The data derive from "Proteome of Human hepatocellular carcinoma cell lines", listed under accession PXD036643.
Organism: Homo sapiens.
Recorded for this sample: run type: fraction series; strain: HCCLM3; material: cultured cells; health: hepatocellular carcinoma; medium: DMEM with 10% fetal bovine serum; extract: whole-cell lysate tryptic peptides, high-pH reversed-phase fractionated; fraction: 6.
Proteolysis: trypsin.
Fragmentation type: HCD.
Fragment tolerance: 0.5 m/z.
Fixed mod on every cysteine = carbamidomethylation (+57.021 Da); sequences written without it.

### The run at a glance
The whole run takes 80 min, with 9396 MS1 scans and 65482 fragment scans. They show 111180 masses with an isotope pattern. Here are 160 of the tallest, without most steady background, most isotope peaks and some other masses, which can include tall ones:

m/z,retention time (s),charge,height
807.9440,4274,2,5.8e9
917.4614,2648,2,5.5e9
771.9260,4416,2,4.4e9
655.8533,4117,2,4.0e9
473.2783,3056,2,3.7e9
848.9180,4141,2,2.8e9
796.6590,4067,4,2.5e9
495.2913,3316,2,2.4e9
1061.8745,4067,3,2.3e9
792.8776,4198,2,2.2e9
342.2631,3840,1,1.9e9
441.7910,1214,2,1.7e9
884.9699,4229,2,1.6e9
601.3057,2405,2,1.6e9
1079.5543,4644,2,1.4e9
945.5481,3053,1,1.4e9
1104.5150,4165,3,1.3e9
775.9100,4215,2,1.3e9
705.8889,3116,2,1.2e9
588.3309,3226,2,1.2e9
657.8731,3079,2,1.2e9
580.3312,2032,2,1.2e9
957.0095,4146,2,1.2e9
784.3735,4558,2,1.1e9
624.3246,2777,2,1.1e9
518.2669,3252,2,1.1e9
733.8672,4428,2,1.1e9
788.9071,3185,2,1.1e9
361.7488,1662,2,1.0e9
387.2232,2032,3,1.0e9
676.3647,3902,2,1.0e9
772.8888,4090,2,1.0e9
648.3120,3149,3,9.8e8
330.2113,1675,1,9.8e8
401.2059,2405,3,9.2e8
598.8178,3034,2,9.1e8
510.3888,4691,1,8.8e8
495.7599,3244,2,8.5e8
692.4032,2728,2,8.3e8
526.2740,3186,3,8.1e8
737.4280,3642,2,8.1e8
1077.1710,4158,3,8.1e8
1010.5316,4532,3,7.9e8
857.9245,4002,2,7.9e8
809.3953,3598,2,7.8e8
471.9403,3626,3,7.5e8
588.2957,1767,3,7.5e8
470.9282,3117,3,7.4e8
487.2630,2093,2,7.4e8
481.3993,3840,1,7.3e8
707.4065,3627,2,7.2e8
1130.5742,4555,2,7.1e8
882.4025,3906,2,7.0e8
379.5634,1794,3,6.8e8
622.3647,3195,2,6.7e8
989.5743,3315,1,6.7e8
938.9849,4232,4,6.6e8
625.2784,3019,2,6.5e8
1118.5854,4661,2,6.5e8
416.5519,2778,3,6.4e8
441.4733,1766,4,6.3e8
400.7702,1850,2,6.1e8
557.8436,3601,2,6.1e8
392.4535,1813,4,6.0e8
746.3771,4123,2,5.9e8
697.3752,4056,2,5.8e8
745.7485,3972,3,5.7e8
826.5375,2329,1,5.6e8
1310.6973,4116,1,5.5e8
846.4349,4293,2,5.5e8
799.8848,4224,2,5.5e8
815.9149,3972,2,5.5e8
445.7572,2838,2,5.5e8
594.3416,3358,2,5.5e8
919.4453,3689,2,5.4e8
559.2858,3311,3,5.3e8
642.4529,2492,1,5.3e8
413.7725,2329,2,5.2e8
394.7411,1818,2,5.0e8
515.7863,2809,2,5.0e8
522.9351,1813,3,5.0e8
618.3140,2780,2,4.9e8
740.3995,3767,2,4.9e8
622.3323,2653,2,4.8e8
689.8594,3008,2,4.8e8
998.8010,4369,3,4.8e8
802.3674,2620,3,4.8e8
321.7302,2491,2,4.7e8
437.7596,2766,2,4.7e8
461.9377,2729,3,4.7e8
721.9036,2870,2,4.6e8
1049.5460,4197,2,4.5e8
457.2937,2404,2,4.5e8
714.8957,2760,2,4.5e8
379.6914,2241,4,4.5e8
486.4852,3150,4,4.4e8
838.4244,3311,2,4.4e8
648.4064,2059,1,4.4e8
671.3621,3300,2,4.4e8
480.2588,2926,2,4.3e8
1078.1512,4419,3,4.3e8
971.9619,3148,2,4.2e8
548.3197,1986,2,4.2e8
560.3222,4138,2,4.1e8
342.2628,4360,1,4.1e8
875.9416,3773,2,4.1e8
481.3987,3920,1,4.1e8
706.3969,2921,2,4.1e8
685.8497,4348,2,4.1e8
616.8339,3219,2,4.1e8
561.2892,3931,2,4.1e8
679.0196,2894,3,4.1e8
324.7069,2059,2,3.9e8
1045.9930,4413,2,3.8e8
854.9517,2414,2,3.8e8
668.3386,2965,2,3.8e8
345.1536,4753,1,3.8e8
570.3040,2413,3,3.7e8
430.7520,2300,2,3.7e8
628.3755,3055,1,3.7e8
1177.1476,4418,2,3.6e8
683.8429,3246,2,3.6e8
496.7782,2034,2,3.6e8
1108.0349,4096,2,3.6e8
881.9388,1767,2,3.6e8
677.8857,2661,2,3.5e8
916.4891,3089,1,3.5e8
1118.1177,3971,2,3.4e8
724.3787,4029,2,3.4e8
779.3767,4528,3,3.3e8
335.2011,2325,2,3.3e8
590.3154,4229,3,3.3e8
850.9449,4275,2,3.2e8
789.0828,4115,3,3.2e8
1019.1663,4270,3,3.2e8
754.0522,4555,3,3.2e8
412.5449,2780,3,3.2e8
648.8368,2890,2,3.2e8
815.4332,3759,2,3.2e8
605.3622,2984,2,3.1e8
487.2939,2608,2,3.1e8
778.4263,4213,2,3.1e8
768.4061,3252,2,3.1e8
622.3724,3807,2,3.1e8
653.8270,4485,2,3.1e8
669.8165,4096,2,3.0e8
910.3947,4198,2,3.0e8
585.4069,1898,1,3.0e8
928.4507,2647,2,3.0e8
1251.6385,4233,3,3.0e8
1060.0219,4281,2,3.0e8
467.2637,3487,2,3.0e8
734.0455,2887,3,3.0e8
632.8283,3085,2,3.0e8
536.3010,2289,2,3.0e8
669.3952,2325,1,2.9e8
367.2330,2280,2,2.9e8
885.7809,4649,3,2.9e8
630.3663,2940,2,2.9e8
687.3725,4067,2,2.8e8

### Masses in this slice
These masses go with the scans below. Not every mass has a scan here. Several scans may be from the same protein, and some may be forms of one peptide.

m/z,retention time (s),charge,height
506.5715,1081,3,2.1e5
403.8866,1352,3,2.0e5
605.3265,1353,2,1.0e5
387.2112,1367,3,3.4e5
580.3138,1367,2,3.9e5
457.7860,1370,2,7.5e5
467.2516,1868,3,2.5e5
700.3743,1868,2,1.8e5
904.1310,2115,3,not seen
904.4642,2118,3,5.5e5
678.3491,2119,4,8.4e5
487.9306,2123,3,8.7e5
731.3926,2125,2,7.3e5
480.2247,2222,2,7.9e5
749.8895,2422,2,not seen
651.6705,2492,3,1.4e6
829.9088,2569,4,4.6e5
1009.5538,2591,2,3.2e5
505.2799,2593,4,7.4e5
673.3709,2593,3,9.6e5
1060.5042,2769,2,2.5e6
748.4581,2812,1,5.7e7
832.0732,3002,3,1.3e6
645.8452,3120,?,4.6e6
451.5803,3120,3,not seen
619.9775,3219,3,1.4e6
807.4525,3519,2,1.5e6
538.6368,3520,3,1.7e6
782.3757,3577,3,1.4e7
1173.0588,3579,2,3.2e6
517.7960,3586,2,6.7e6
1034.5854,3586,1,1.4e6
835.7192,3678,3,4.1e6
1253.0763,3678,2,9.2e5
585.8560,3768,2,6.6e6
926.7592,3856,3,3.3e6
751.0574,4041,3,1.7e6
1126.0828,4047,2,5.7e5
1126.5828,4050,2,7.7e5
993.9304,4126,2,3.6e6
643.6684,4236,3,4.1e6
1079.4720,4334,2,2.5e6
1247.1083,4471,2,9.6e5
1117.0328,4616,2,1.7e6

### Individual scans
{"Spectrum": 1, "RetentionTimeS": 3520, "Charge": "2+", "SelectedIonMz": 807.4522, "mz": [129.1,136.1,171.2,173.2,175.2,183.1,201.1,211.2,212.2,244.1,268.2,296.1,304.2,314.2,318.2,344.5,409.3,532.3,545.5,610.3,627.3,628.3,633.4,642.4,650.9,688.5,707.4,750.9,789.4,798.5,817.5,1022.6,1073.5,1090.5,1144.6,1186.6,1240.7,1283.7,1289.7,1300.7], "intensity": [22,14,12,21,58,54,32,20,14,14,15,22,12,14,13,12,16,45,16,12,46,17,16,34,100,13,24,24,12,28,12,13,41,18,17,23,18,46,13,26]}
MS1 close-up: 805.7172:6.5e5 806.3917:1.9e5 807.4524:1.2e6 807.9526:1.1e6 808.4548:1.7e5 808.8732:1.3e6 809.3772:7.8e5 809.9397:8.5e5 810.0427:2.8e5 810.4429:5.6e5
Peak annotations: 175.2 y_1 +R; 532.3 y_4 +PFL; 688.5 y_5 +R; 817.5 y_6 +E; 1090.5 y_9 +GSE; 1300.7 y_11 +PL; 650.9 y_11^2; 707.4 y_12^2 +L; 750.9 y_13^2 +S; 201.1 b_2 +IS; 314.2 b_3 +L; 1073.5 y_9-NH3; 1186.6 y_10-NH3; 1283.7 y_11-NH3; 183.1 b_2-H2O; 296.1 b_3-H2O; 173.2 a_2; 798.5 parent-H2O^2
Candidate peptides:
1) ISLPLGSEERPFLR (prob. 0.99)
Protein: Semaphorin-4B (SEMA4B, Q9NPR2)

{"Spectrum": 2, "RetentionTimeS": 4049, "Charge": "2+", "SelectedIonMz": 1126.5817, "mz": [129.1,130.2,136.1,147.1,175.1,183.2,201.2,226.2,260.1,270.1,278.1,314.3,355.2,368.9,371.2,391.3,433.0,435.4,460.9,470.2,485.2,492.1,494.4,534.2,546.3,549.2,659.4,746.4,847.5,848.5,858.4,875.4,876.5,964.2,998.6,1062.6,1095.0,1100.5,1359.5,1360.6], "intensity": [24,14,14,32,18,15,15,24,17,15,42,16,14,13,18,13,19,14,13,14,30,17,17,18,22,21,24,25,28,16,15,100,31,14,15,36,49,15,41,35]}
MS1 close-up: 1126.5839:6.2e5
Peak annotations: 147.1 y_1 +K; 278.1 y_2 +M; 391.3 y_3 +L; 492.1 y_4 +T; 546.3 b_4; 659.4 b_5 +L; 746.4 b_6 +S; 875.4 b_7 +E; 1100.5 b_9 +PQ; 1359.5 b_12 +SGD; 260.1 y_2-H2O; 858.4 b_7-NH3; 847.5 a_7; 129.1 a_1 or y_1-H2O; 876.5 b_7 M+1; 1360.6 b_12 M+1
Candidate peptides:
1) RFELLSEPQSGDLTSVTLMK with an M+1 precursor (prob. 0.99)
Protein: WD repeat-containing protein 55 (WDR55, Q9H6Y2)

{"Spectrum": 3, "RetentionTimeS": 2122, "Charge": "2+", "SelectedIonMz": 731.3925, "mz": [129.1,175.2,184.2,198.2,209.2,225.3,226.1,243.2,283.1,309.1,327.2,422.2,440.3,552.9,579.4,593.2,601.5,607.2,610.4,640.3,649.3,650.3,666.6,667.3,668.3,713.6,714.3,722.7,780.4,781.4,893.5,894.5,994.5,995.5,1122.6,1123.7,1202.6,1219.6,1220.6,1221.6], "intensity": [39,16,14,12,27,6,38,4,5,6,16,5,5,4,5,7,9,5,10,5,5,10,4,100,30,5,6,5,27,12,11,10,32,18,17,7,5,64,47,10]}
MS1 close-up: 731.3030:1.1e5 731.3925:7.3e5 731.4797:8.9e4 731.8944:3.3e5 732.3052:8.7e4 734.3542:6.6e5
Peak annotations: 175.2 y_1 +R; 667.3 y_6; 780.4 y_7 +L; 893.5 y_8 +I; 994.5 y_9 +T; 1122.6 y_10 +Q; 1219.6 y_11 +P; 243.2 b_2 +NK; 593.2 y_5-NH3; 649.3 y_6-H2O; 650.3 y_6-NH3; 552.9 y_10-H2O^2; 1202.6 y_11-NH3; 601.5 y_11-H2O^2; 225.3 b_2-H2O; 226.1 b_2-NH3; 440.3 a_4; 610.4 y_5 or y_11^2; 668.3 y_6 M+1; 781.4 y_7 M+1; 995.5 y_9 M+1; 1220.6 y_11 M+1
Candidate peptides:
1) NKPQTILGNSSFR (prob. 0.99)
Protein: Rho guanine nucleotide exchange factor 28 (ARHGEF28, Q8N1W1)

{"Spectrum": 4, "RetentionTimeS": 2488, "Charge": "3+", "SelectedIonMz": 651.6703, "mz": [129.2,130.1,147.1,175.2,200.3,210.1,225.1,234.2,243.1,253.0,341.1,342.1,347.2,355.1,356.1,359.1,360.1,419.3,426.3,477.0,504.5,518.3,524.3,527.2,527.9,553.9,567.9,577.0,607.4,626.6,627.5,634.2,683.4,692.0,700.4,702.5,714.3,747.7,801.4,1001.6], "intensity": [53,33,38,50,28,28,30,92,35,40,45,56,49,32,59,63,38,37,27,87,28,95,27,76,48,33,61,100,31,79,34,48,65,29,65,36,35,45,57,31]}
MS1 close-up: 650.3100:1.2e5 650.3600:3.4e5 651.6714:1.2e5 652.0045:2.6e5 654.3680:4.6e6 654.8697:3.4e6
Peak annotations: 147.1 y_1 +K; 683.4 y_5; 527.2 y_8^2 +EQL; 577.0 y_9^2 +V; 359.1 b_3 +KET; 700.4 b_7; 801.4 b_8 +T
Candidate peptides:
1) KETAAKATVEQLMFEEK (prob. 0.70)
Protein: Rab GTPase-binding effector protein 1 (RABEP1, Q15276), if the peptide is right

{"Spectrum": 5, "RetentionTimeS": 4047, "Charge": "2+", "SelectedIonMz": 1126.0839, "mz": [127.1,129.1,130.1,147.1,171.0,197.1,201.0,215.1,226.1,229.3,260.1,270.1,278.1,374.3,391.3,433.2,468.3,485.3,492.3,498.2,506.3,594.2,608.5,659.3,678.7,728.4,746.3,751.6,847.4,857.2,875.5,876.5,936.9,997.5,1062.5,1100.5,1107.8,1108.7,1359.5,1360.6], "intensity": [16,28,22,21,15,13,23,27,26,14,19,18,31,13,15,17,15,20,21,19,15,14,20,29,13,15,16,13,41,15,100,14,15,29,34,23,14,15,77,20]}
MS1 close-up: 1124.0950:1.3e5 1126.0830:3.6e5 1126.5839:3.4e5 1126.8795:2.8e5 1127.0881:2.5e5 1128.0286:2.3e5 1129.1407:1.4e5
Peak annotations: 147.1 y_1 +K; 278.1 y_2 +M; 391.3 y_3 +L; 492.3 y_4 +T; 433.2 b_3 +RFE; 659.3 b_5 +LL; 746.3 b_6 +S; 875.5 b_7 +E; 1100.5 b_9 +PQ; 1359.5 b_12 +SGD; 260.1 y_2-H2O; 728.4 b_6-H2O; 847.4 a_7; 129.1 a_1 or y_1-H2O; 876.5 b_7 M+1; 1360.6 b_12 M+1
Candidate peptides:
1) RFELLSEPQSGDLTSVTLMK (prob. 0.99)
Protein: WD repeat-containing protein 55 (WDR55, Q9H6Y2)

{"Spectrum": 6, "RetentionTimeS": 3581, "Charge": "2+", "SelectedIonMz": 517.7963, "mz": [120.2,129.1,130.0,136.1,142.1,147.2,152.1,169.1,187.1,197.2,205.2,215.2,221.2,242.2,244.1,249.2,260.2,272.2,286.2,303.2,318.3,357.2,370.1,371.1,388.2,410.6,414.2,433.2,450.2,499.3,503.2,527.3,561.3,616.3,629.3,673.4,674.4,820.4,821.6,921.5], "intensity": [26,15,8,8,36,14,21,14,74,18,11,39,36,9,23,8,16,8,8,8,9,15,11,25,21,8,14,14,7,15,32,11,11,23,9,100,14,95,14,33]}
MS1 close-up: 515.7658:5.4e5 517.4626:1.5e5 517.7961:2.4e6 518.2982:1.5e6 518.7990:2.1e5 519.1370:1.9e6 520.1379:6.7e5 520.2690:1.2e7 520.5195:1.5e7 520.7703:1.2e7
Peak annotations: 147.2 y_1 +K; 260.2 y_2 +I; 388.2 y_3 +Q; 503.2 y_4 +D; 616.3 y_5 +L; 673.4 y_6 +G; 820.4 y_7 +F; 410.6 y_7^2; 921.5 y_8 +T; 215.2 b_2 +LT; 129.1 y_1-H2O; 242.2 y_2-H2O; 370.1 y_3-H2O; 371.1 y_3-NH3; 197.2 b_2-H2O; 629.3 b_6-H2O; 187.1 a_2; 120.2 immonium F; 674.4 y_6 M+1; 821.6 y_7 M+1
Candidate peptides:
1) LTFGLDQIK (prob. 0.85)
2) LTFGLDQLK (prob. 0.10)
I/L variants: identical fragment masses.
Protein: Cohesin subunit SA-2 (STAG2, Q8N3U4) (or a close relative)

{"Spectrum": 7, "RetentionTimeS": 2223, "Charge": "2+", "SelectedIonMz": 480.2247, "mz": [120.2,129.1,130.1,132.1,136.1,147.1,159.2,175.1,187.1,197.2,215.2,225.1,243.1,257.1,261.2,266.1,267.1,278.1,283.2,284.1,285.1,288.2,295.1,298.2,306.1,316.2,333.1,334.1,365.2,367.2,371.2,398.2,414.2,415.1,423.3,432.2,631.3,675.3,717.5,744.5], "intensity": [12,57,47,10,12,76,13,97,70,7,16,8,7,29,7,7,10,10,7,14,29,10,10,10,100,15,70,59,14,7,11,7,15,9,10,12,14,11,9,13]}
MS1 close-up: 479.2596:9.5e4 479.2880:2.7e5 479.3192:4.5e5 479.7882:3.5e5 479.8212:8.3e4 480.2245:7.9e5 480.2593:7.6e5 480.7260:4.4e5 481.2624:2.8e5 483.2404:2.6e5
Peak annotations: 147.1 y_1 +K; 278.1 y_2 +M; 365.2 y_3 +S; 675.3 y_5 +FY; 285.1 b_2 +HF; 432.2 b_3 +F; 298.2 b_4^2 +Y; 129.1 y_1-H2O; 261.2 y_2-NH3; 267.1 b_2-H2O; 414.2 b_3-H2O; 398.2 b_6-H2O^2; 257.1 a_2; 120.2 immonium F; 136.1 immonium Y
Candidate peptides:
1) HFFYSMK (prob. 0.99)
Protein: Rho guanine nucleotide exchange factor 28 (ARHGEF28, Q8N1W1)

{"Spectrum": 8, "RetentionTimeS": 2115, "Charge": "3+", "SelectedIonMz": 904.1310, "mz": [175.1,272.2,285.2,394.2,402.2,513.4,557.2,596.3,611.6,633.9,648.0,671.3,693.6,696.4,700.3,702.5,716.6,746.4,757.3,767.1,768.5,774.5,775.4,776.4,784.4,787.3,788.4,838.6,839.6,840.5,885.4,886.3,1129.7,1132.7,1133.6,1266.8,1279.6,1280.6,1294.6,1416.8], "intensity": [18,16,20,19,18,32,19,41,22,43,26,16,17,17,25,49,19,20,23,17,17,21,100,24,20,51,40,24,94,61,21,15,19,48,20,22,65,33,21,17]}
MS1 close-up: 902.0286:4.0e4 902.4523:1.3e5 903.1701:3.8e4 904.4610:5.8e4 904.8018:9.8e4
Peak annotations: 175.1 y_1 +R; 402.2 y_3 +NI; 746.4 y_6 +NTE; 1132.7 y_10; 1279.6 y_11 +F; 1416.8 y_12 +H; 272.2 b_2 +RD; 784.4 b_6; 1294.6 b_10; 648.0 b_10^2; 716.6 b_11^2 +H; 768.5 y_13-H2O^2; 1129.7 a_9; 700.3 y_12-NH3^2 or y_12-H2O^2; 1133.6 y_10 M+1; 1280.6 y_11 M+1
Candidate peptides:
1) RDQQQKPLYHHFTTAINTENIR (prob. 0.90)
Protein: Guanine nucleotide-binding protein subunit alpha-13 (GNA13, Q14344)

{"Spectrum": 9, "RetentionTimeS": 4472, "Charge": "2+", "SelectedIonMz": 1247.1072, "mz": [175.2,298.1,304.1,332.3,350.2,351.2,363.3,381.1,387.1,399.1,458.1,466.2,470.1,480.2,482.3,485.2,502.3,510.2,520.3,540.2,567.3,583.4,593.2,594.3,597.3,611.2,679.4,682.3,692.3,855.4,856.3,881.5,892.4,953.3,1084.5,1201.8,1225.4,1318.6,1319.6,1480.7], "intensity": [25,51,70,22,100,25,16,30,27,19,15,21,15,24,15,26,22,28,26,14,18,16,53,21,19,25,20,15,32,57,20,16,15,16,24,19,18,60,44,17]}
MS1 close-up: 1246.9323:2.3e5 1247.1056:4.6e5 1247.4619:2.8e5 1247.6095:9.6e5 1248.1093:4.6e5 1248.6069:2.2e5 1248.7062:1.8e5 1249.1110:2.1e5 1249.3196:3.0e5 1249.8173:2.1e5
Peak annotations: 175.2 y_1 +R; 304.1 y_2 +E; 679.4 y_5 +IFD; 1084.5 y_8 +YLE; 1318.6 y_10 +SF; 892.4 y_15^2; 350.2 b_3 +VIH; 510.2 b_4 +C; 611.2 b_5 +T; 332.3 b_3-H2O; 593.2 b_5-H2O; 692.3 b_6-H2O; 482.3 a_4; 682.3 a_6; 351.2 b_3 M+1; 594.3 b_5-H2O M+1; 1319.6 y_10 M+1
Candidate peptides:
1) VIHCTVPPGVDSFYLEIFDER (prob. 0.90)
Protein: Toll-interacting protein (TOLLIP, Q9H0E2)

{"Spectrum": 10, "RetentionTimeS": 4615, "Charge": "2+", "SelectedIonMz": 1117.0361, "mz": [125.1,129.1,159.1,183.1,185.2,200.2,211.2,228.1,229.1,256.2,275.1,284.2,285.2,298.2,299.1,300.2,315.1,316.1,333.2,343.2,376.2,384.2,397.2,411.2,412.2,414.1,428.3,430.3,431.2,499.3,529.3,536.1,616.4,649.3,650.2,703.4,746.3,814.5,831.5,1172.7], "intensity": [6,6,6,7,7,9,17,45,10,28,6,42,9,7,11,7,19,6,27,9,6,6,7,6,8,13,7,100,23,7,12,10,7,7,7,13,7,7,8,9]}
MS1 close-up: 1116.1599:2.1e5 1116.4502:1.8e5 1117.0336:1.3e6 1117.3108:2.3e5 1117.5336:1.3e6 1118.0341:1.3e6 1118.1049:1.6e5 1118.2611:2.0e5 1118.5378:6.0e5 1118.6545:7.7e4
Peak annotations: 333.2 y_2 +WK; 430.3 y_3 +P; 529.3 y_4 +V; 616.4 y_5 +S; 703.4 y_6 +S; 831.5 y_7 +Q; 1172.7 y_10 +DLL; 228.1 b_2 +VQ; 299.1 b_3 +A; 414.1 b_4 +D; 129.1 y_1-H2O; 315.1 y_2-H2O; 412.2 y_3-H2O; 814.5 y_7-NH3; 211.2 b_2-NH3; 397.2 b_4-NH3; 200.2 a_2; 499.3 a_5; 159.1 immonium W; 431.2 y_3 M+1
Candidate peptides:
1) VQADLNCMEDLLQSSVPWK (prob. 0.99)
Protein: Beta-1,3-galactosyl-O-glycosyl-glycoprotein beta-1,6-N-acetylglucosaminyltransferase 3 (GCNT3, O95395)

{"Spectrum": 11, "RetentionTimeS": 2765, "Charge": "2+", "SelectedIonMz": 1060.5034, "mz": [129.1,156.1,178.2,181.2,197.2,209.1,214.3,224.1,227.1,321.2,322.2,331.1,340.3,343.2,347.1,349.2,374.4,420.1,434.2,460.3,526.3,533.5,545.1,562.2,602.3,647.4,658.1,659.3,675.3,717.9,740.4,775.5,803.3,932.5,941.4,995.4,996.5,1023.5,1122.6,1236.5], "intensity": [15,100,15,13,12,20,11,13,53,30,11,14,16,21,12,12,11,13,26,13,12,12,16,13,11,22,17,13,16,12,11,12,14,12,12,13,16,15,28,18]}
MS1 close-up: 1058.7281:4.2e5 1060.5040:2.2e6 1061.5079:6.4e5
Peak annotations: 156.1 y_1 +H; 227.1 y_2 +A; 340.3 y_3 +I; 526.3 y_5 +SV; 941.4 y_9; 996.5 y_19^2; 562.2 b_4; 675.3 b_5 +I; 803.3 b_7 +GA; 1023.5 b_9 +GY; 1122.6 b_10 +V; 1236.5 b_12 +GG; 717.9 b_14^2 +PT; 209.1 y_2-H2O; 224.1 b_2-H2O; 545.1 b_4-NH3; 214.3 a_2; 374.4 a_3; 647.4 a_5; 775.5 a_7; 995.4 a_9
Candidate peptides:
1) KICCIGAGYVGGPTCSVIAH (prob. 0.99)
Protein: UDP-glucose 6-dehydrogenase (UGDH, O60701)

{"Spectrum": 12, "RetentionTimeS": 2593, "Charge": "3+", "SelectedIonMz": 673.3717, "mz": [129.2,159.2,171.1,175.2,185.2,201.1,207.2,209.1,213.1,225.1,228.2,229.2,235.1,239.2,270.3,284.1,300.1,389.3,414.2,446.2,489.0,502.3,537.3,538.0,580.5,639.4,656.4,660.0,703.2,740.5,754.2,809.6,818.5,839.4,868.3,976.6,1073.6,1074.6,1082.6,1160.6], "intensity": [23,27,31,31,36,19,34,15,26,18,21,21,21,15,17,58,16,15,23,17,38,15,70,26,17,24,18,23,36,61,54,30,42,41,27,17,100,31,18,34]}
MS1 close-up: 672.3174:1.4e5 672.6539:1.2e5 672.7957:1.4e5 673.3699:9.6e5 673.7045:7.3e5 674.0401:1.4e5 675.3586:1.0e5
Peak annotations: 175.2 y_1 +R; 389.3 y_3 +TI; 502.3 y_4 +I; 639.4 y_5 +H; 740.5 y_6 +T; 839.4 y_7 +V; 976.6 y_8 +H; 489.0 y_8^2; 1073.6 y_9 +P; 537.3 y_9^2; 1160.6 y_10 +S; 660.0 y_12^2 +SA; 703.2 y_13^2 +S; 754.2 y_14^2 +T; 818.5 y_15^2 +E; 868.3 y_16^2 +V; 171.1 b_2 +LG; 284.1 b_3 +L; 809.6 y_15-H2O^2; 1074.6 y_9 M+1
Candidate peptides:
1) LGLVETSSASPHVTHITIR (prob. 0.99)
Protein: Ubiquitin-protein ligase E3B (UBE3B, Q7Z3V4)

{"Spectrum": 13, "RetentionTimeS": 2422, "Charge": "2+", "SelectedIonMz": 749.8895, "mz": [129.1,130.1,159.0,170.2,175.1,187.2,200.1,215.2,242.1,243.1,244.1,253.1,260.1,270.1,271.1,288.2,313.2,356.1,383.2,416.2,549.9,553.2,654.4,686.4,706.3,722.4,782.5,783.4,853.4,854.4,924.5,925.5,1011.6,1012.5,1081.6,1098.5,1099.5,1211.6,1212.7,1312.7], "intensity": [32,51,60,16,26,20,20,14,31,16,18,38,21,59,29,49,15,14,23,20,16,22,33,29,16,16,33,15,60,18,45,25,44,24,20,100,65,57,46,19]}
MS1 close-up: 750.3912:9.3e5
Peak annotations: 175.1 y_1 +R; 288.2 y_2 +L; 416.2 y_3 +Q; 553.2 y_4 +H; 654.4 y_5 +T; 782.5 y_6 +Q; 853.4 y_7 +A; 924.5 y_8 +A; 1011.6 y_9 +S; 1098.5 y_10 +S; 549.9 y_10^2; 1211.6 y_11 +L; 1312.7 y_12 +T; 1081.6 y_10-NH3; 383.2 b_3-H2O; 260.1 a_2; 270.1 b_2-H2O or y_2-H2O; 783.4 y_6 M+1; 854.4 y_7 M+1; 925.5 y_8 M+1; 1012.5 y_9 M+1; 1099.5 y_10 M+1; 1212.7 y_11 M+1
Candidate peptides:
1) WTLSSAAQTHQLR (prob. 0.99)
Protein: GEM-interacting protein (GMIP, Q9P107)

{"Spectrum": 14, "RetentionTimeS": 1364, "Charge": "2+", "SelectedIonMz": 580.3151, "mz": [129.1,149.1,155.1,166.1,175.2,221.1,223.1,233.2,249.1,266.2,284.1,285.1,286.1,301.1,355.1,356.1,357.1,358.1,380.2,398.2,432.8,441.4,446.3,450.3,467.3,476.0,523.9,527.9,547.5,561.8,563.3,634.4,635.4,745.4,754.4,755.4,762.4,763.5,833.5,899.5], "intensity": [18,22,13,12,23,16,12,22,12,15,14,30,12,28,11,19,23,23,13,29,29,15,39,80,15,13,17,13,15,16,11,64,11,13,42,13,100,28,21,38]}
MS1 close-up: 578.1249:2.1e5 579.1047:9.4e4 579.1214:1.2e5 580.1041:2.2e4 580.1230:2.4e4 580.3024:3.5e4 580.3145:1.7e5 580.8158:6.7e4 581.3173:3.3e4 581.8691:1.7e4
Peak annotations: 175.2 y_1 +R; 634.4 y_6; 762.4 y_7 +Q; 899.5 y_8 +H; 450.3 y_8^2; 523.9 y_9^2 +F; 398.2 b_3 +IFH; 745.4 y_7-NH3; 380.2 b_3-H2O; 233.2 a_2; 635.4 y_6 M+1; 763.5 y_7 M+1
Candidate peptides:
1) IFHQSSALTR (prob. 0.99)
Protein: Zinc finger protein 655 (ZNF655, Q8N720)

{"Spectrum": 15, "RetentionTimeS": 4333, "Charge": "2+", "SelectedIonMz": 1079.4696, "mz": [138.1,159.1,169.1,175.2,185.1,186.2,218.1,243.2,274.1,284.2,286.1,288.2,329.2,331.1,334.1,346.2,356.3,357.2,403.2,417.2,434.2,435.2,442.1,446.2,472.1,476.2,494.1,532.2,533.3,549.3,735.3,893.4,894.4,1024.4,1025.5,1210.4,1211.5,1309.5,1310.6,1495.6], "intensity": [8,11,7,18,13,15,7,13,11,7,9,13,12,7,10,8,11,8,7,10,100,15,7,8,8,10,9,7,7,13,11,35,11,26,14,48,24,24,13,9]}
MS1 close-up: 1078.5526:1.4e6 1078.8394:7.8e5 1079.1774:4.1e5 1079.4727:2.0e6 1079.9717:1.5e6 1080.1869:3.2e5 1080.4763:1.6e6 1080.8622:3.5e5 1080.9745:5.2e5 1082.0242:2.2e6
Peak annotations: 175.2 y_1 +R; 434.2 y_4 +GTT; 549.3 y_5 +N[Deamidated]; 735.3 y_6 +W; 893.4 y_8 +GT; 1024.4 y_9 +M; 1210.4 y_10 +W; 1309.5 y_11 +V; 1495.6 y_13 +GE; 356.3 b_4; 417.2 y_4-NH3; 532.2 y_5-NH3; 159.1 immonium W; 435.2 y_4 M+1; 894.4 y_8 M+1; 1025.5 y_9 M+1; 1211.5 y_10 M+1; 1310.6 y_11 M+1
Candidate peptides:
1) LGQGCFGEVWMGTWN[Deamidated]GTTR (prob. 0.95)
Protein: Proto-oncogene tyrosine-protein kinase Src (SRC, P12931)

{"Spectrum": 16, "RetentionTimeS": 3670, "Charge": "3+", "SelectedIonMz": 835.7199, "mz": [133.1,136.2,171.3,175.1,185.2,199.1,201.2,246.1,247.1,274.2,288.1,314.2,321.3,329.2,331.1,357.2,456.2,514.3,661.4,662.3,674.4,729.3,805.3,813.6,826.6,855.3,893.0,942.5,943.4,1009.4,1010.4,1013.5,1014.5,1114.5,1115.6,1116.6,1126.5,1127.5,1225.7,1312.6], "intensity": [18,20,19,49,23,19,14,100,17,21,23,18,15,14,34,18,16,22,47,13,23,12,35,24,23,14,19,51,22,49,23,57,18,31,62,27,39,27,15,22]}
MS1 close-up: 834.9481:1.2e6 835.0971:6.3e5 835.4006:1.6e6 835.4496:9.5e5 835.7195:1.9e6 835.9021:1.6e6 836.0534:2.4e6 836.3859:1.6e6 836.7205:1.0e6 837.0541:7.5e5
Peak annotations: 175.1 y_1 +R; 288.1 y_2 +I; 514.3 y_4 +PE; 674.4 y_5 +C; 805.3 y_6 +M; 1013.5 y_8 +AH; 1126.5 y_9 +I; 1225.7 y_10 +V; 1312.6 y_11 +S; 893.0 y_16^2; 274.2 b_2 +CI; 331.1 b_3 +G; 314.2 b_3-NH3; 133.1 a_1; 246.1 a_2; 942.5 y_17^2 or y_7; 136.2 immonium Y; 1014.5 y_8 M+1; 1127.5 y_9 M+1
Candidate peptides:
1) CIGAGYVGGPTCSVIAHMCPEIR (prob. 0.99)
Protein: UDP-glucose 6-dehydrogenase (UGDH, O60701)

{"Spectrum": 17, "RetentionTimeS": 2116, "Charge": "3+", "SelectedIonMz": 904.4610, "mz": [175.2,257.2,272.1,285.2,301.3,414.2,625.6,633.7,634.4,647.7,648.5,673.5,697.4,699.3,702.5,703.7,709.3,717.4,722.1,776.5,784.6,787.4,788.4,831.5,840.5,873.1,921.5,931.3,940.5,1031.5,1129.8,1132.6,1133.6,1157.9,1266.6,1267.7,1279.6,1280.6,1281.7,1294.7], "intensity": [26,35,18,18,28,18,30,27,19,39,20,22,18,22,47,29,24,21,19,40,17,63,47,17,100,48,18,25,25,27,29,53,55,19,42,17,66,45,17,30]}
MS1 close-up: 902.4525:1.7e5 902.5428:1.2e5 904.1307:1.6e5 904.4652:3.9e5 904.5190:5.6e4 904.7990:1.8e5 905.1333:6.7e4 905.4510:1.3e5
Peak annotations: 175.2 y_1 +R; 1031.5 y_9; 1132.6 y_10 +T; 1279.6 y_11 +F; 709.3 y_12^2 +H; 272.1 b_2 +RD; 1294.7 b_10; 647.7 b_10^2; 840.5 b_13^2 +HFT; 831.5 b_13-H2O^2; 1266.6 a_10; 1280.6 y_11 M+1
Candidate peptides:
1) RDQQQKPLYHHFTTAINTENIR with an M+1 precursor (prob. 0.75)
2) RDQQQKPLYHHFTTAINTEN[Deamidated]IR (prob. 0.10)
3) RDQQQKPLYHHFTTAIN[Deamidated]TENIR (prob. 0.05)
Either deamidation, or the instrument picked a heavier isotope.
Protein: Guanine nucleotide-binding protein subunit alpha-13 (GNA13, Q14344)

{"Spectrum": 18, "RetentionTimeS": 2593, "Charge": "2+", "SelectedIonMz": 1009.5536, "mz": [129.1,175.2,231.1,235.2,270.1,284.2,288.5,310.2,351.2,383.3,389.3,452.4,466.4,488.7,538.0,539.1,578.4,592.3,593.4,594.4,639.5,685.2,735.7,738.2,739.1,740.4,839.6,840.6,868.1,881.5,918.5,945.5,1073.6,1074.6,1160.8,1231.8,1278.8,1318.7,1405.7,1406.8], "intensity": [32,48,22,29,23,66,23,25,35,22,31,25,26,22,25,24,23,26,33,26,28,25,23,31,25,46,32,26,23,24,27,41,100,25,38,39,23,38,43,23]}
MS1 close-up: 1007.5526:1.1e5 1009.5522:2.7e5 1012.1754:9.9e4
Same neutral mass as scan 12, at another charge and at about the same time. Shared peaks include scan 12's y_1, y_3, y_5, y_6, y_7, y_9, y_10 and y_16^2.
Peak annotations: 175.2 y_1 +R; 288.5 y_2 +I; 389.3 y_3 +T; 639.5 y_5 +HI; 740.4 y_6 +T; 839.6 y_7 +V; 1073.6 y_9 +PH; 1160.8 y_10 +S; 1231.8 y_11 +A; 1318.7 y_12 +S; 1405.7 y_13 +S; 868.1 y_16^2 +VET; 284.2 b_3 +LGL; 383.3 b_4 +V; 945.5 b_10; 1278.8 b_13 +PHV; 270.1 y_2-H2O; 1074.6 y_9 M+1; 1406.8 y_13 M+1
Candidate peptides:
1) LGLVETSSASPHVTHITIR (prob. 0.99)
Protein: Ubiquitin-protein ligase E3B (UBE3B, Q7Z3V4)

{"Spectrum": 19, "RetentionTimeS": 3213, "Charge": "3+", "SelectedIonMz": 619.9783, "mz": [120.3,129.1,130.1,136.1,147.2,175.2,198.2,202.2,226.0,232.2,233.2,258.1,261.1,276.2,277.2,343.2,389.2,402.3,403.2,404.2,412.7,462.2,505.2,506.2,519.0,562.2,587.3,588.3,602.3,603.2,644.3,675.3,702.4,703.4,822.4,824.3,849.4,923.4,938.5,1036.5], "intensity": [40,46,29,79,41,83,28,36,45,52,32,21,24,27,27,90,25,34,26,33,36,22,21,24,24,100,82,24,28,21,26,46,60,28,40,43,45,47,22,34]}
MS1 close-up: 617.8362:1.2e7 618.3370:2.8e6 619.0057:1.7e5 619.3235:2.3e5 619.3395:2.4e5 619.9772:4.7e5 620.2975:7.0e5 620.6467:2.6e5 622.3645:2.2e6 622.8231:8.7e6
Peak annotations: 175.2 y_1 +R; 232.2 y_2 +G; 404.2 y_4 +GD; 505.2 y_5 +T; 562.2 y_6 +G; 675.3 y_7 +L; 822.4 y_8 +F; 824.3 b_7; 412.7 b_7^2; 923.4 b_8 +V; 462.2 b_8^2; 1036.5 b_9 +L; 519.0 b_9^2; 136.1 immonium Y
Candidate peptides:
1) GLHHTYDVLFLGTGDGR (prob. 0.99)
Protein: Semaphorin-4B (SEMA4B, Q9NPR2)

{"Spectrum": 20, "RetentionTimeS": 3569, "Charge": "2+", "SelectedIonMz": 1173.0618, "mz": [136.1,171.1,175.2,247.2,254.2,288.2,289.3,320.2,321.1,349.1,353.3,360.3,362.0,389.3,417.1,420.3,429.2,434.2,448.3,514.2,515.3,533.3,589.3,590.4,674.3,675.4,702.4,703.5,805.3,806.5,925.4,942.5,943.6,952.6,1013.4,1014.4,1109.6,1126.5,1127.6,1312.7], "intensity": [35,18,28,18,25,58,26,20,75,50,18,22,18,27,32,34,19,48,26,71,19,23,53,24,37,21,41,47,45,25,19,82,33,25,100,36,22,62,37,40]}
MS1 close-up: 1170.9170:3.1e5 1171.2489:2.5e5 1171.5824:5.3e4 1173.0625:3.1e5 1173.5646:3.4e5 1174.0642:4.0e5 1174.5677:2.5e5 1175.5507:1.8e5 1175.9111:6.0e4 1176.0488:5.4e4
Compared with scan 16, this peptide measures about 160.03 Da lighter. Recurring here: that scan's y_1, y_2, y_4, y_5, y_6, y_8, y_9 and y_11. Shifted by that mass: scan 16's b_3 to 171.1 (b_2 here).
Peak annotations: 175.2 y_1 +R; 288.2 y_2 +I; 417.1 y_3 +E; 514.2 y_4 +P; 674.3 y_5 +C; 805.3 y_6 +M; 942.5 y_7 +H; 1013.4 y_8 +A; 1126.5 y_9 +I; 1312.7 y_11 +SV; 171.1 b_2 +IG; 675.4 b_8; 925.4 y_7-NH3; 1109.6 y_9-NH3; 434.2 a_5; 533.3 a_6; 136.1 immonium Y; 515.3 y_4 M+1; 806.5 y_6 M+1; 943.6 y_7 M+1; 1014.4 y_8 M+1; 1127.6 y_9 M+1
Candidate peptides:
1) IGAGYVGGPTCSVIAHMCPEIR (prob. 0.99)
Protein: UDP-glucose 6-dehydrogenase (UGDH, O60701)

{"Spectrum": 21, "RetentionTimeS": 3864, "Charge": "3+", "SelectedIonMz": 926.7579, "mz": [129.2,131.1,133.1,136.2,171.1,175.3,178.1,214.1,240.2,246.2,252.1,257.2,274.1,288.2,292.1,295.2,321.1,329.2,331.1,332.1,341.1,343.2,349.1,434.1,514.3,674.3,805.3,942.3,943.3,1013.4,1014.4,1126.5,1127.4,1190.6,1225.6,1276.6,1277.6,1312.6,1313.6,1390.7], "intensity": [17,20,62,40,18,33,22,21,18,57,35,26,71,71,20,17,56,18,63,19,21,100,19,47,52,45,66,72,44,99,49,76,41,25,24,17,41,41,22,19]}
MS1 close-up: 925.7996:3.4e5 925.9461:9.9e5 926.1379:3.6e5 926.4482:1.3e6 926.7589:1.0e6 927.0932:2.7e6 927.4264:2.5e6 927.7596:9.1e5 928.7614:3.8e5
Against scan 16, the neutral mass is about 273.11 Da heavier. Recurring here: scan 16's y_2, y_4, y_5, y_6, y_8, y_9, y_10 and y_11.
Peak annotations: 175.3 y_1 +R; 288.2 y_2 +I; 514.3 y_4 +PE; 674.3 y_5 +C; 805.3 y_6 +M; 942.3 y_7 +H; 1013.4 y_8 +A; 1126.5 y_9 +I; 1225.6 y_10 +V; 1312.6 y_11 +S; 274.1 b_2 +IC; 434.1 b_3 +C; 246.2 a_2; 136.2 immonium Y; 943.3 y_7 M+1; 1014.4 y_8 M+1; 1127.4 y_9 M+1; 1313.6 y_11 M+1
Candidate peptides:
1) ICCIGAGYVGGPTCSVIAHMCPEIR (prob. 0.99)
Protein: UDP-glucose 6-dehydrogenase (UGDH, O60701)

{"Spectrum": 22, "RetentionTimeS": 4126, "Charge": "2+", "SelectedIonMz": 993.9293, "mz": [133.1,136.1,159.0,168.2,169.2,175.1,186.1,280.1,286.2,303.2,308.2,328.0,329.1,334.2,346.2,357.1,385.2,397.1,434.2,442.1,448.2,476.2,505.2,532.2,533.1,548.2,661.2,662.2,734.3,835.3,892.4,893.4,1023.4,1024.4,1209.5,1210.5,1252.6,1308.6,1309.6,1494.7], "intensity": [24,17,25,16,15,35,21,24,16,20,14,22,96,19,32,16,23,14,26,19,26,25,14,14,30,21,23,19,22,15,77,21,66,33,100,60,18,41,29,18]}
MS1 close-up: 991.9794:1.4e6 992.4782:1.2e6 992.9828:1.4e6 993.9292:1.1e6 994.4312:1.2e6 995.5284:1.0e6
Peak annotations: 175.1 y_1 +R; 434.2 y_4 +GTT; 548.2 y_5 +N; 734.3 y_6 +W; 835.3 y_7 +T; 892.4 y_8 +G; 1023.4 y_9 +M; 1209.5 y_10 +W; 1308.6 y_11 +V; 1494.7 y_13 +GE; 186.1 b_2 +QG; 346.2 b_3 +C; 168.2 b_2-H2O; 328.0 b_3-H2O; 329.1 b_3-NH3; 476.2 b_4-NH3; 532.2 b_5-H2O; 533.1 b_5-NH3; 661.2 b_6-H2O; 159.0 immonium W; 893.4 y_8 M+1; 1024.4 y_9 M+1; 1210.5 y_10 M+1; 1309.6 y_11 M+1
Candidate peptides:
1) QGCFGEVWMGTWNGTTR (prob. 0.99)
Protein: Proto-oncogene tyrosine-protein kinase Src (SRC, P12931)

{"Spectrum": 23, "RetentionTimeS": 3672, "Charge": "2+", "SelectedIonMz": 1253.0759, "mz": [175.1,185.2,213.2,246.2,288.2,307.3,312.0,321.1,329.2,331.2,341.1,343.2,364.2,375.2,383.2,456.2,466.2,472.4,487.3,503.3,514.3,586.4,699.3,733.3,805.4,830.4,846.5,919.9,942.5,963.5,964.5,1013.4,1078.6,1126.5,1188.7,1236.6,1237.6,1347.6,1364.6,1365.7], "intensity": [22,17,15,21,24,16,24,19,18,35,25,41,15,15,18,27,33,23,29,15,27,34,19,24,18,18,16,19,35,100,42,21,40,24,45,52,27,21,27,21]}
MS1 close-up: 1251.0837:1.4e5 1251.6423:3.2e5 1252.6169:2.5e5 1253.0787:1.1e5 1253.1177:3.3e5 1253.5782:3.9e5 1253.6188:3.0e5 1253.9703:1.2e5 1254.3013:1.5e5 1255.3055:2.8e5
Same neutral mass as scan 16, in a different charge state and at about the same time. The peaks in common include scan 16's b_3, y_1, y_2, y_4, y_6, y_8 and y_9.
Peak annotations: 175.1 y_1 +R; 288.2 y_2 +I; 514.3 y_4 +PE; 805.4 y_6 +MC; 942.5 y_7 +H; 1013.4 y_8 +A; 1126.5 y_9 +I; 331.2 b_3 +CIG; 246.2 a_2
Candidate peptides:
1) CIGAGYVGGPTCSVIAHMCPEIR (prob. 0.90)
Protein: UDP-glucose 6-dehydrogenase (UGDH, O60701)

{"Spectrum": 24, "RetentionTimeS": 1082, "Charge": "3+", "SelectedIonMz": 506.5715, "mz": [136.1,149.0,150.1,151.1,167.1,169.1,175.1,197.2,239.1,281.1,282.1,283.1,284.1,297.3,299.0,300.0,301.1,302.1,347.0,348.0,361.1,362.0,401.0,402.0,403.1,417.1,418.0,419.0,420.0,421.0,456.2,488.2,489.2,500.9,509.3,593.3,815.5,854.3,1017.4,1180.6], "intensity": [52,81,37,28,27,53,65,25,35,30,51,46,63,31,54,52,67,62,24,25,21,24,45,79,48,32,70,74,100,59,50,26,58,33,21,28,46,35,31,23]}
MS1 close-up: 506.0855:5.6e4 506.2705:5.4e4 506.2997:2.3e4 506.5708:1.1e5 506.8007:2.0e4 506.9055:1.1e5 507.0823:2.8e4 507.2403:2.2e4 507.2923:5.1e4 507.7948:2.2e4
Peak annotations: 175.1 y_1 +R; 456.2 y_4 +GSH; 593.3 y_5 +H; 297.3 y_5^2; 854.3 y_8 +GGF; 1017.4 y_9 +Y; 509.3 y_9^2; 1180.6 y_10 +Y; 239.1 b_2 +HT; 361.1 b_6^2; 362.0 y_6-NH3^2 or y_6-H2O^2; 136.1 immonium Y
Candidate peptides:
1) HTVYYGGFHGSHR (prob. 0.99)
Protein: Ubiquitin-protein ligase E3B (UBE3B, Q7Z3V4)

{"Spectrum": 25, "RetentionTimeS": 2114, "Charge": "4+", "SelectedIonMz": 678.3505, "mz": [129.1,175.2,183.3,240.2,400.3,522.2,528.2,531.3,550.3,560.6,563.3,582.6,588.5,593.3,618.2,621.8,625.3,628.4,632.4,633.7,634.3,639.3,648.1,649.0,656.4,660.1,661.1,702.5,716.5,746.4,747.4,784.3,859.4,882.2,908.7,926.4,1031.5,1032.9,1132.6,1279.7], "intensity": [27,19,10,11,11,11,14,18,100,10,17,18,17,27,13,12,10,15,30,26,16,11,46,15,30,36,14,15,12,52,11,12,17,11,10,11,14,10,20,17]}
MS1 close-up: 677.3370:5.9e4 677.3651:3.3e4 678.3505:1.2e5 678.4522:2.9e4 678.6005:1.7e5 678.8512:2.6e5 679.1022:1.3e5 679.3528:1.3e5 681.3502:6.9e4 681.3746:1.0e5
Same neutral mass as scan 8, in a different charge state and at about the same time. Shared peaks include scan 8's b_6, b_10^2, b_11^2, y_1, y_6, y_10 and y_11.
Peak annotations: 175.2 y_1 +R; 531.3 y_4 +ENI; 632.4 y_5 +T; 746.4 y_6 +N; 859.4 y_7 +I; 1031.5 y_9 +TA; 1132.6 y_10 +T; 1279.7 y_11 +F; 400.3 b_3 +RDQ; 528.2 b_4 +Q; 656.4 b_5 +Q; 784.3 b_6 +K; 648.1 b_10^2; 716.5 b_11^2 +H; 560.6 b_13^3 +FT; 926.4 b_15^2 +TA; 618.2 b_15^3; 639.3 b_5-NH3; 129.1 a_1; 747.4 y_6 M+1
Candidate peptides:
1) RDQQQKPLYHHFTTAINTENIR (prob. 0.99)
Protein: Guanine nucleotide-binding protein subunit alpha-13 (GNA13, Q14344)

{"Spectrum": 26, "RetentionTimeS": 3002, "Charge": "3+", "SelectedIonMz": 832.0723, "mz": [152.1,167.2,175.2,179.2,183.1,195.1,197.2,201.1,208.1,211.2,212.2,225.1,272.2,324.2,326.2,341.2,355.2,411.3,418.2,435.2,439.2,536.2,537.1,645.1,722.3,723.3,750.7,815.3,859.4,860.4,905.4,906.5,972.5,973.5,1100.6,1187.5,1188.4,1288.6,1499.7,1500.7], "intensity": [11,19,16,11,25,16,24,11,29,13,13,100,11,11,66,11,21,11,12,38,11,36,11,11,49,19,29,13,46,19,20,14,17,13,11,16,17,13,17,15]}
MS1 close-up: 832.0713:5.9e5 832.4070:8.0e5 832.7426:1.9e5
Peak annotations: 175.2 y_1 +R; 536.2 y_4 +TPY; 722.3 y_5 +W; 859.4 y_6 +H; 972.5 y_7 +I; 1100.6 y_8 +Q; 1187.5 y_9 +S; 1288.6 y_10 +T; 1499.7 y_12 +PN; 750.7 y_12^2; 225.1 b_2 +SH; 411.3 b_8^2; 1188.4 b_12-H2O; 418.2 y_3-NH3 or b_4-NH3; 435.2 y_3 or b_4; 537.1 y_4 M+1; 723.3 y_5 M+1; 860.4 y_6 M+1; 973.5 y_7 M+1; 1500.7 y_12 M+1
Candidate peptides:
1) SHPLDLGTSSPNTSQIHWTPYR (prob. 0.99)
Protein: Vinexin (SORBS3, O60504)

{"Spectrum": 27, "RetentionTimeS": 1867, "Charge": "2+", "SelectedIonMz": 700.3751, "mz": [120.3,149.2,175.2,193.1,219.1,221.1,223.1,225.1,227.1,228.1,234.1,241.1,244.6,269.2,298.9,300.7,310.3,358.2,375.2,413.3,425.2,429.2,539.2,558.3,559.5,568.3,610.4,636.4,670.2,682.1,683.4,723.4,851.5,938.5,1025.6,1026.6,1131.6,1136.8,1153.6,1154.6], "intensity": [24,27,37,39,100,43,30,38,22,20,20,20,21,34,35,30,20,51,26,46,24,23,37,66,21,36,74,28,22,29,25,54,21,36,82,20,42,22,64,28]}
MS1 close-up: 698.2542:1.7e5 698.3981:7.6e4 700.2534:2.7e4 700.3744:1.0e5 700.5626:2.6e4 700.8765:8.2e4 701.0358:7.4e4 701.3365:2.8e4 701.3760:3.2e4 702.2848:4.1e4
Peak annotations: 175.2 y_1 +R; 425.2 y_3 +HI; 539.2 y_4 +N; 610.4 y_5 +A; 723.4 y_6 +L; 851.5 y_7 +Q; 938.5 y_8 +S; 1025.6 y_9 +S; 1153.6 y_10 +Q; 375.2 b_3 +FVQ; 358.2 b_3-NH3; 219.1 a_2; 1026.6 y_9 M+1; 1154.6 y_10 M+1
Candidate peptides:
1) FVQSSQLANHIR (prob. 0.99)
Protein: Zinc finger and BTB domain-containing protein 17 (ZBTB17, Q13105)

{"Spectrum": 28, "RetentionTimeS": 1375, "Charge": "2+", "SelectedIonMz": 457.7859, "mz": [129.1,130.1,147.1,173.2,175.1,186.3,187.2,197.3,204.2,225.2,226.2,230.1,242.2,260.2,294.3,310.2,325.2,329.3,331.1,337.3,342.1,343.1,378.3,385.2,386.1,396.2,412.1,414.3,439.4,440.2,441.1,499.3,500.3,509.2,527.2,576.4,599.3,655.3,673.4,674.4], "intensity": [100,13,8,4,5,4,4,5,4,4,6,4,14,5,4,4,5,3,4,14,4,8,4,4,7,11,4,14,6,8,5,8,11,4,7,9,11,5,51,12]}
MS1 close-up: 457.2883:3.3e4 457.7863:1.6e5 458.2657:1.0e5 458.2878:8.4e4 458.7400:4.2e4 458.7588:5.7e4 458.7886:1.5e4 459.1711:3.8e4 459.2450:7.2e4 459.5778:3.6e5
Peak annotations: 147.1 y_1 +K; 260.2 y_2 +L; 331.1 y_3 +A; 576.4 y_6 +GST; 673.4 y_7 +P; 337.3 y_7^2; 242.2 b_2 +LK; 396.2 b_4 +PG; 129.1 y_1-H2O; 414.3 y_4-H2O; 225.2 b_2-NH3; 378.3 b_4-H2O; 674.4 y_7 M+1
Candidate peptides:
1) LKPGSTALK (prob. 0.99)
Protein: CAP-Gly domain-containing linker protein 1 (CLIP1, P30622)

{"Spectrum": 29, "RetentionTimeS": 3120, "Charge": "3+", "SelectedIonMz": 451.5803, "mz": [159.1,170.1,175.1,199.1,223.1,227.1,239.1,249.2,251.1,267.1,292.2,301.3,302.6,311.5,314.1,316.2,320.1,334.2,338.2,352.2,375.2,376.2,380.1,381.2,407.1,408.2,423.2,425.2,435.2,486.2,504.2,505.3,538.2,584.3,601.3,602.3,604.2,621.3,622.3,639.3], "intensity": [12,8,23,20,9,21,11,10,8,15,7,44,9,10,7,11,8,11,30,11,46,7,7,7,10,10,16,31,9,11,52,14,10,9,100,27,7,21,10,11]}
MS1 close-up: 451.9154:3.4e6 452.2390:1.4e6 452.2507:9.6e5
Peak annotations: 175.1 y_1 +R; 375.2 y_3 +SL; 504.2 y_4 +E; 601.3 y_5 +P; 301.3 y_5^2; 538.2 b_4; 639.3 b_5 +T; 320.1 b_5^2; 486.2 y_4-H2O; 292.2 y_5-H2O^2; 621.3 b_5-H2O; 425.2 b_3 or b_7^2; 584.3 y_10^2 or y_5-NH3; 159.1 immonium W; 376.2 y_3 M+1; 505.3 y_4 M+1; 602.3 y_5 M+1; 622.3 b_5-H2O M+1
Candidate peptides:
1) WTHITIPESLR (prob. 0.99)
Protein: Toll-interacting protein (TOLLIP, Q9H0E2)

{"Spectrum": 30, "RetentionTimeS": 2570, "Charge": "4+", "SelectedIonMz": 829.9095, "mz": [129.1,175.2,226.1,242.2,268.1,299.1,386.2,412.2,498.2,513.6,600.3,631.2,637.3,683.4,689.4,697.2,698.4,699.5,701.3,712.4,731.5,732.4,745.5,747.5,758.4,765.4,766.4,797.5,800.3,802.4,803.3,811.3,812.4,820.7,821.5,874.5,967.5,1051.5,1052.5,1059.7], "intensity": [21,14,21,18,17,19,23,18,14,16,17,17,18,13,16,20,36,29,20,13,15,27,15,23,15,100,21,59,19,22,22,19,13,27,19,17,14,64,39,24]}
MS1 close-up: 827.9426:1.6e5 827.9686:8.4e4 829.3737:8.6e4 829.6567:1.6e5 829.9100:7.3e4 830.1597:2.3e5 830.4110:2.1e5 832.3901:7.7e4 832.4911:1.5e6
Peak annotations: 386.2 y_4; 698.4 y_7 +PSQ; 1051.5 y_10 +PQK; 683.4 y_13^2 +SNI; 874.5 y_17^2; 129.1 y_1-H2O; 242.2 b_3-H2O; 1052.5 y_10 M+1
Candidate peptides:
1) ATSPLCTSTASMVSSSPSTPSNIPQKPSQPAAK with an M+1 precursor (prob. 0.60)
Protein: CAP-Gly domain-containing linker protein 1 (CLIP1, P30622), if the peptide is right

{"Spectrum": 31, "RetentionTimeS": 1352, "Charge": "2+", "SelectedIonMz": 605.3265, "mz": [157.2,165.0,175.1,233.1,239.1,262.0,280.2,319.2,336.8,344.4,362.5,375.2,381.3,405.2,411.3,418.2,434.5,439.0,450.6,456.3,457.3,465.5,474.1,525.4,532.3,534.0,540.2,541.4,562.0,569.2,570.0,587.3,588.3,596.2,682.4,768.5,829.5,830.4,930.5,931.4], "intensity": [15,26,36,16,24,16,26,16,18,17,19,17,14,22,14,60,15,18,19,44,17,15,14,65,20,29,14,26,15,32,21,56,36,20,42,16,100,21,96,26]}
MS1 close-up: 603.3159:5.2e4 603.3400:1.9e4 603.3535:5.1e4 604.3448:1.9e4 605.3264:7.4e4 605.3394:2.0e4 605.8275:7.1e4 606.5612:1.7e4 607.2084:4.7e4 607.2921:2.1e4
Peak annotations: 175.1 y_1 +R; 319.2 y_3 +GS; 456.3 y_4 +H; 569.2 y_5 +I; 682.4 y_6 +L; 829.5 y_7 +F; 930.5 y_8 +T; 280.2 b_3 +AAH; 381.3 b_4 +T; 157.2 y_1-H2O; 262.0 y_2 or b_3-H2O; 596.2 parent-H2O^2; 457.3 y_4 M+1; 830.4 y_7 M+1; 931.4 y_8 M+1
Candidate peptides:
1) AAHTFLIHGSR (prob. 0.99)
Protein: Long-chain fatty acid transport protein 3 (SLC27A3, Q5K4L6)

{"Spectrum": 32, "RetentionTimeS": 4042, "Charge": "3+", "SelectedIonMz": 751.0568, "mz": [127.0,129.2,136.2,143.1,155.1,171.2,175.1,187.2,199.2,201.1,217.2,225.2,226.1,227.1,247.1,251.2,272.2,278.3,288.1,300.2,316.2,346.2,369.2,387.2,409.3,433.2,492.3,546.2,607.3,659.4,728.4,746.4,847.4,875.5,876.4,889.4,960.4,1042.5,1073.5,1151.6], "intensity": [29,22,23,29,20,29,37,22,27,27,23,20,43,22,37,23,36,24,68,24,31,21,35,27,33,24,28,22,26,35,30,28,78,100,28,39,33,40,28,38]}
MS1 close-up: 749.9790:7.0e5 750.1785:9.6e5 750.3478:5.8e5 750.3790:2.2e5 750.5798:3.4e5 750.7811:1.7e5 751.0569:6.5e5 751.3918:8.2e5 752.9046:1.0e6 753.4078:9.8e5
The same neutral mass as scan 5, at another charge and at about the same time. Shared peaks include scan 5's b_3, b_5, b_6, b_7, y_2 and y_4.
Peak annotations: 278.3 y_2 +MK; 492.3 y_4 +TL; 247.1 y_4^2; 1151.6 y_11; 433.2 b_3 +RFE; 217.2 b_3^2; 546.2 b_4 +L; 659.4 b_5 +L; 746.4 b_6 +S; 875.5 b_7 +E; 847.4 a_7; 129.2 a_1 or y_1-H2O; 876.4 b_7 M+1
Candidate peptides:
1) RFELLSEPQSGDLTSVTLMK (prob. 0.90)
Protein: WD repeat-containing protein 55 (WDR55, Q9H6Y2)

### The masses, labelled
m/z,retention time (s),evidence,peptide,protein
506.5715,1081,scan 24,HTVYYGGFHGSHR,UBE3B
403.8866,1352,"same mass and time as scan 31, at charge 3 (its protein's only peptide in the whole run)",AAHTFLIHGSR,SLC27A3 (rests on one peptide)
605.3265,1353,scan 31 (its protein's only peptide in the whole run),AAHTFLIHGSR,SLC27A3 (rests on one peptide)
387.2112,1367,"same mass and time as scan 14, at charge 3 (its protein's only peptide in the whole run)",IFHQSSALTR,ZNF655 (rests on one peptide)
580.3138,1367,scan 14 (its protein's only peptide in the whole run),IFHQSSALTR,ZNF655 (rests on one peptide)
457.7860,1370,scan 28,LKPGSTALK,CLIP1
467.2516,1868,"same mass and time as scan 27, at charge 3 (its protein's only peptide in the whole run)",FVQSSQLANHIR,ZBTB17 (rests on one peptide)
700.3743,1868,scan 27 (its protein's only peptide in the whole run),FVQSSQLANHIR,ZBTB17 (rests on one peptide)
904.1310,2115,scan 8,RDQQQKPLYHHFTTAINTENIR,GNA13
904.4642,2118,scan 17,RDQQQKPLYHHFTTAINTENIR with an M+1 precursor (uncertain),GNA13
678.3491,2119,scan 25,RDQQQKPLYHHFTTAINTENIR,GNA13
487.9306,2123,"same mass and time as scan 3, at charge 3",NKPQTILGNSSFR,ARHGEF28
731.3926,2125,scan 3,NKPQTILGNSSFR,ARHGEF28
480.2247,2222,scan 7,HFFYSMK,ARHGEF28
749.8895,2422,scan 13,WTLSSAAQTHQLR,GMIP
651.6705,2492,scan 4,KETAAKATVEQLMFEEK (uncertain),"RABEP1, if the peptide is right"
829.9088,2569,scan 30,ATSPLCTSTASMVSSSPSTPSNIPQKPSQPAAK with an M+1 precursor (uncertain),"CLIP1, if the peptide is right"
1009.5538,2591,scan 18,LGLVETSSASPHVTHITIR,UBE3B
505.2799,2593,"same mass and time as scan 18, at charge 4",LGLVETSSASPHVTHITIR,UBE3B
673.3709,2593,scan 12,LGLVETSSASPHVTHITIR,UBE3B
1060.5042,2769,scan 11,KICCIGAGYVGGPTCSVIAH,UGDH
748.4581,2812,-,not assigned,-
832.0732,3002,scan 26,SHPLDLGTSSPNTSQIHWTPYR,SORBS3
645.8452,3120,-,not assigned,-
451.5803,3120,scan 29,WTHITIPESLR,TOLLIP
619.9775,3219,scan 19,GLHHTYDVLFLGTGDGR,SEMA4B
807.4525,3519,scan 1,ISLPLGSEERPFLR,SEMA4B
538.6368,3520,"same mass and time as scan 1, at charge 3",ISLPLGSEERPFLR,SEMA4B
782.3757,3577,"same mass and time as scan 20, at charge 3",IGAGYVGGPTCSVIAHMCPEIR,UGDH
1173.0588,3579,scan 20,IGAGYVGGPTCSVIAHMCPEIR,UGDH
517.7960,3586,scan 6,LTFGLDQIK,STAG2 (or a close relative)
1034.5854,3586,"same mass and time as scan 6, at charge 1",LTFGLDQIK,STAG2 (or a close relative)
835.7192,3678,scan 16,CIGAGYVGGPTCSVIAHMCPEIR,UGDH
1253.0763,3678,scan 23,CIGAGYVGGPTCSVIAHMCPEIR,UGDH
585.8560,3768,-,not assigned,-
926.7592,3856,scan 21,ICCIGAGYVGGPTCSVIAHMCPEIR,UGDH
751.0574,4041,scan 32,RFELLSEPQSGDLTSVTLMK,WDR55
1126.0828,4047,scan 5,RFELLSEPQSGDLTSVTLMK,WDR55
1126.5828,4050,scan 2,RFELLSEPQSGDLTSVTLMK with an M+1 precursor,WDR55
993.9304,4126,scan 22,QGCFGEVWMGTWNGTTR,SRC
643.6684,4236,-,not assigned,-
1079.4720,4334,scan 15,LGQGCFGEVWMGTWN[Deamidated]GTTR,SRC
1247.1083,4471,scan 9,VIHCTVPPGVDSFYLEIFDER,TOLLIP
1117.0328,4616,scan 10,VQADLNCMEDLLQSSVPWK,GCNT3

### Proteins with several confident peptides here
- Scans 1 and 19: 2 peptides of Semaphorin-4B (SEMA4B, Q9NPR2). These scans cover residues 48-61 and 456-472 of its 837 residues.
- Scans 3 and 7: 2 peptides of Rho guanine nucleotide exchange factor 28 (ARHGEF28, Q8N1W1). These scans cover residues 710-722 and 906-912 of its 1705 residues.
- Scans 9 and 29: 2 peptides of Toll-interacting protein (TOLLIP, Q9H0E2). These scans cover residues 103-123 and 133-143 of its 274 residues.
- Scans 11, 16, 20, 21 and 23: 4 peptides of UDP-glucose 6-dehydrogenase (UGDH, O60701). These scans cover residues 6-31 of its 494 residues.
- Scans 12, 18 and 24: 2 peptides of Ubiquitin-protein ligase E3B (UBE3B, Q7Z3V4). These scans cover residues 668-686 and 939-951 of its 1068 residues.
- Scans 15 and 22: 2 peptides of Proto-oncogene tyrosine-protein kinase Src (SRC, P12931). These scans cover residues 276-294 of its 536 residues.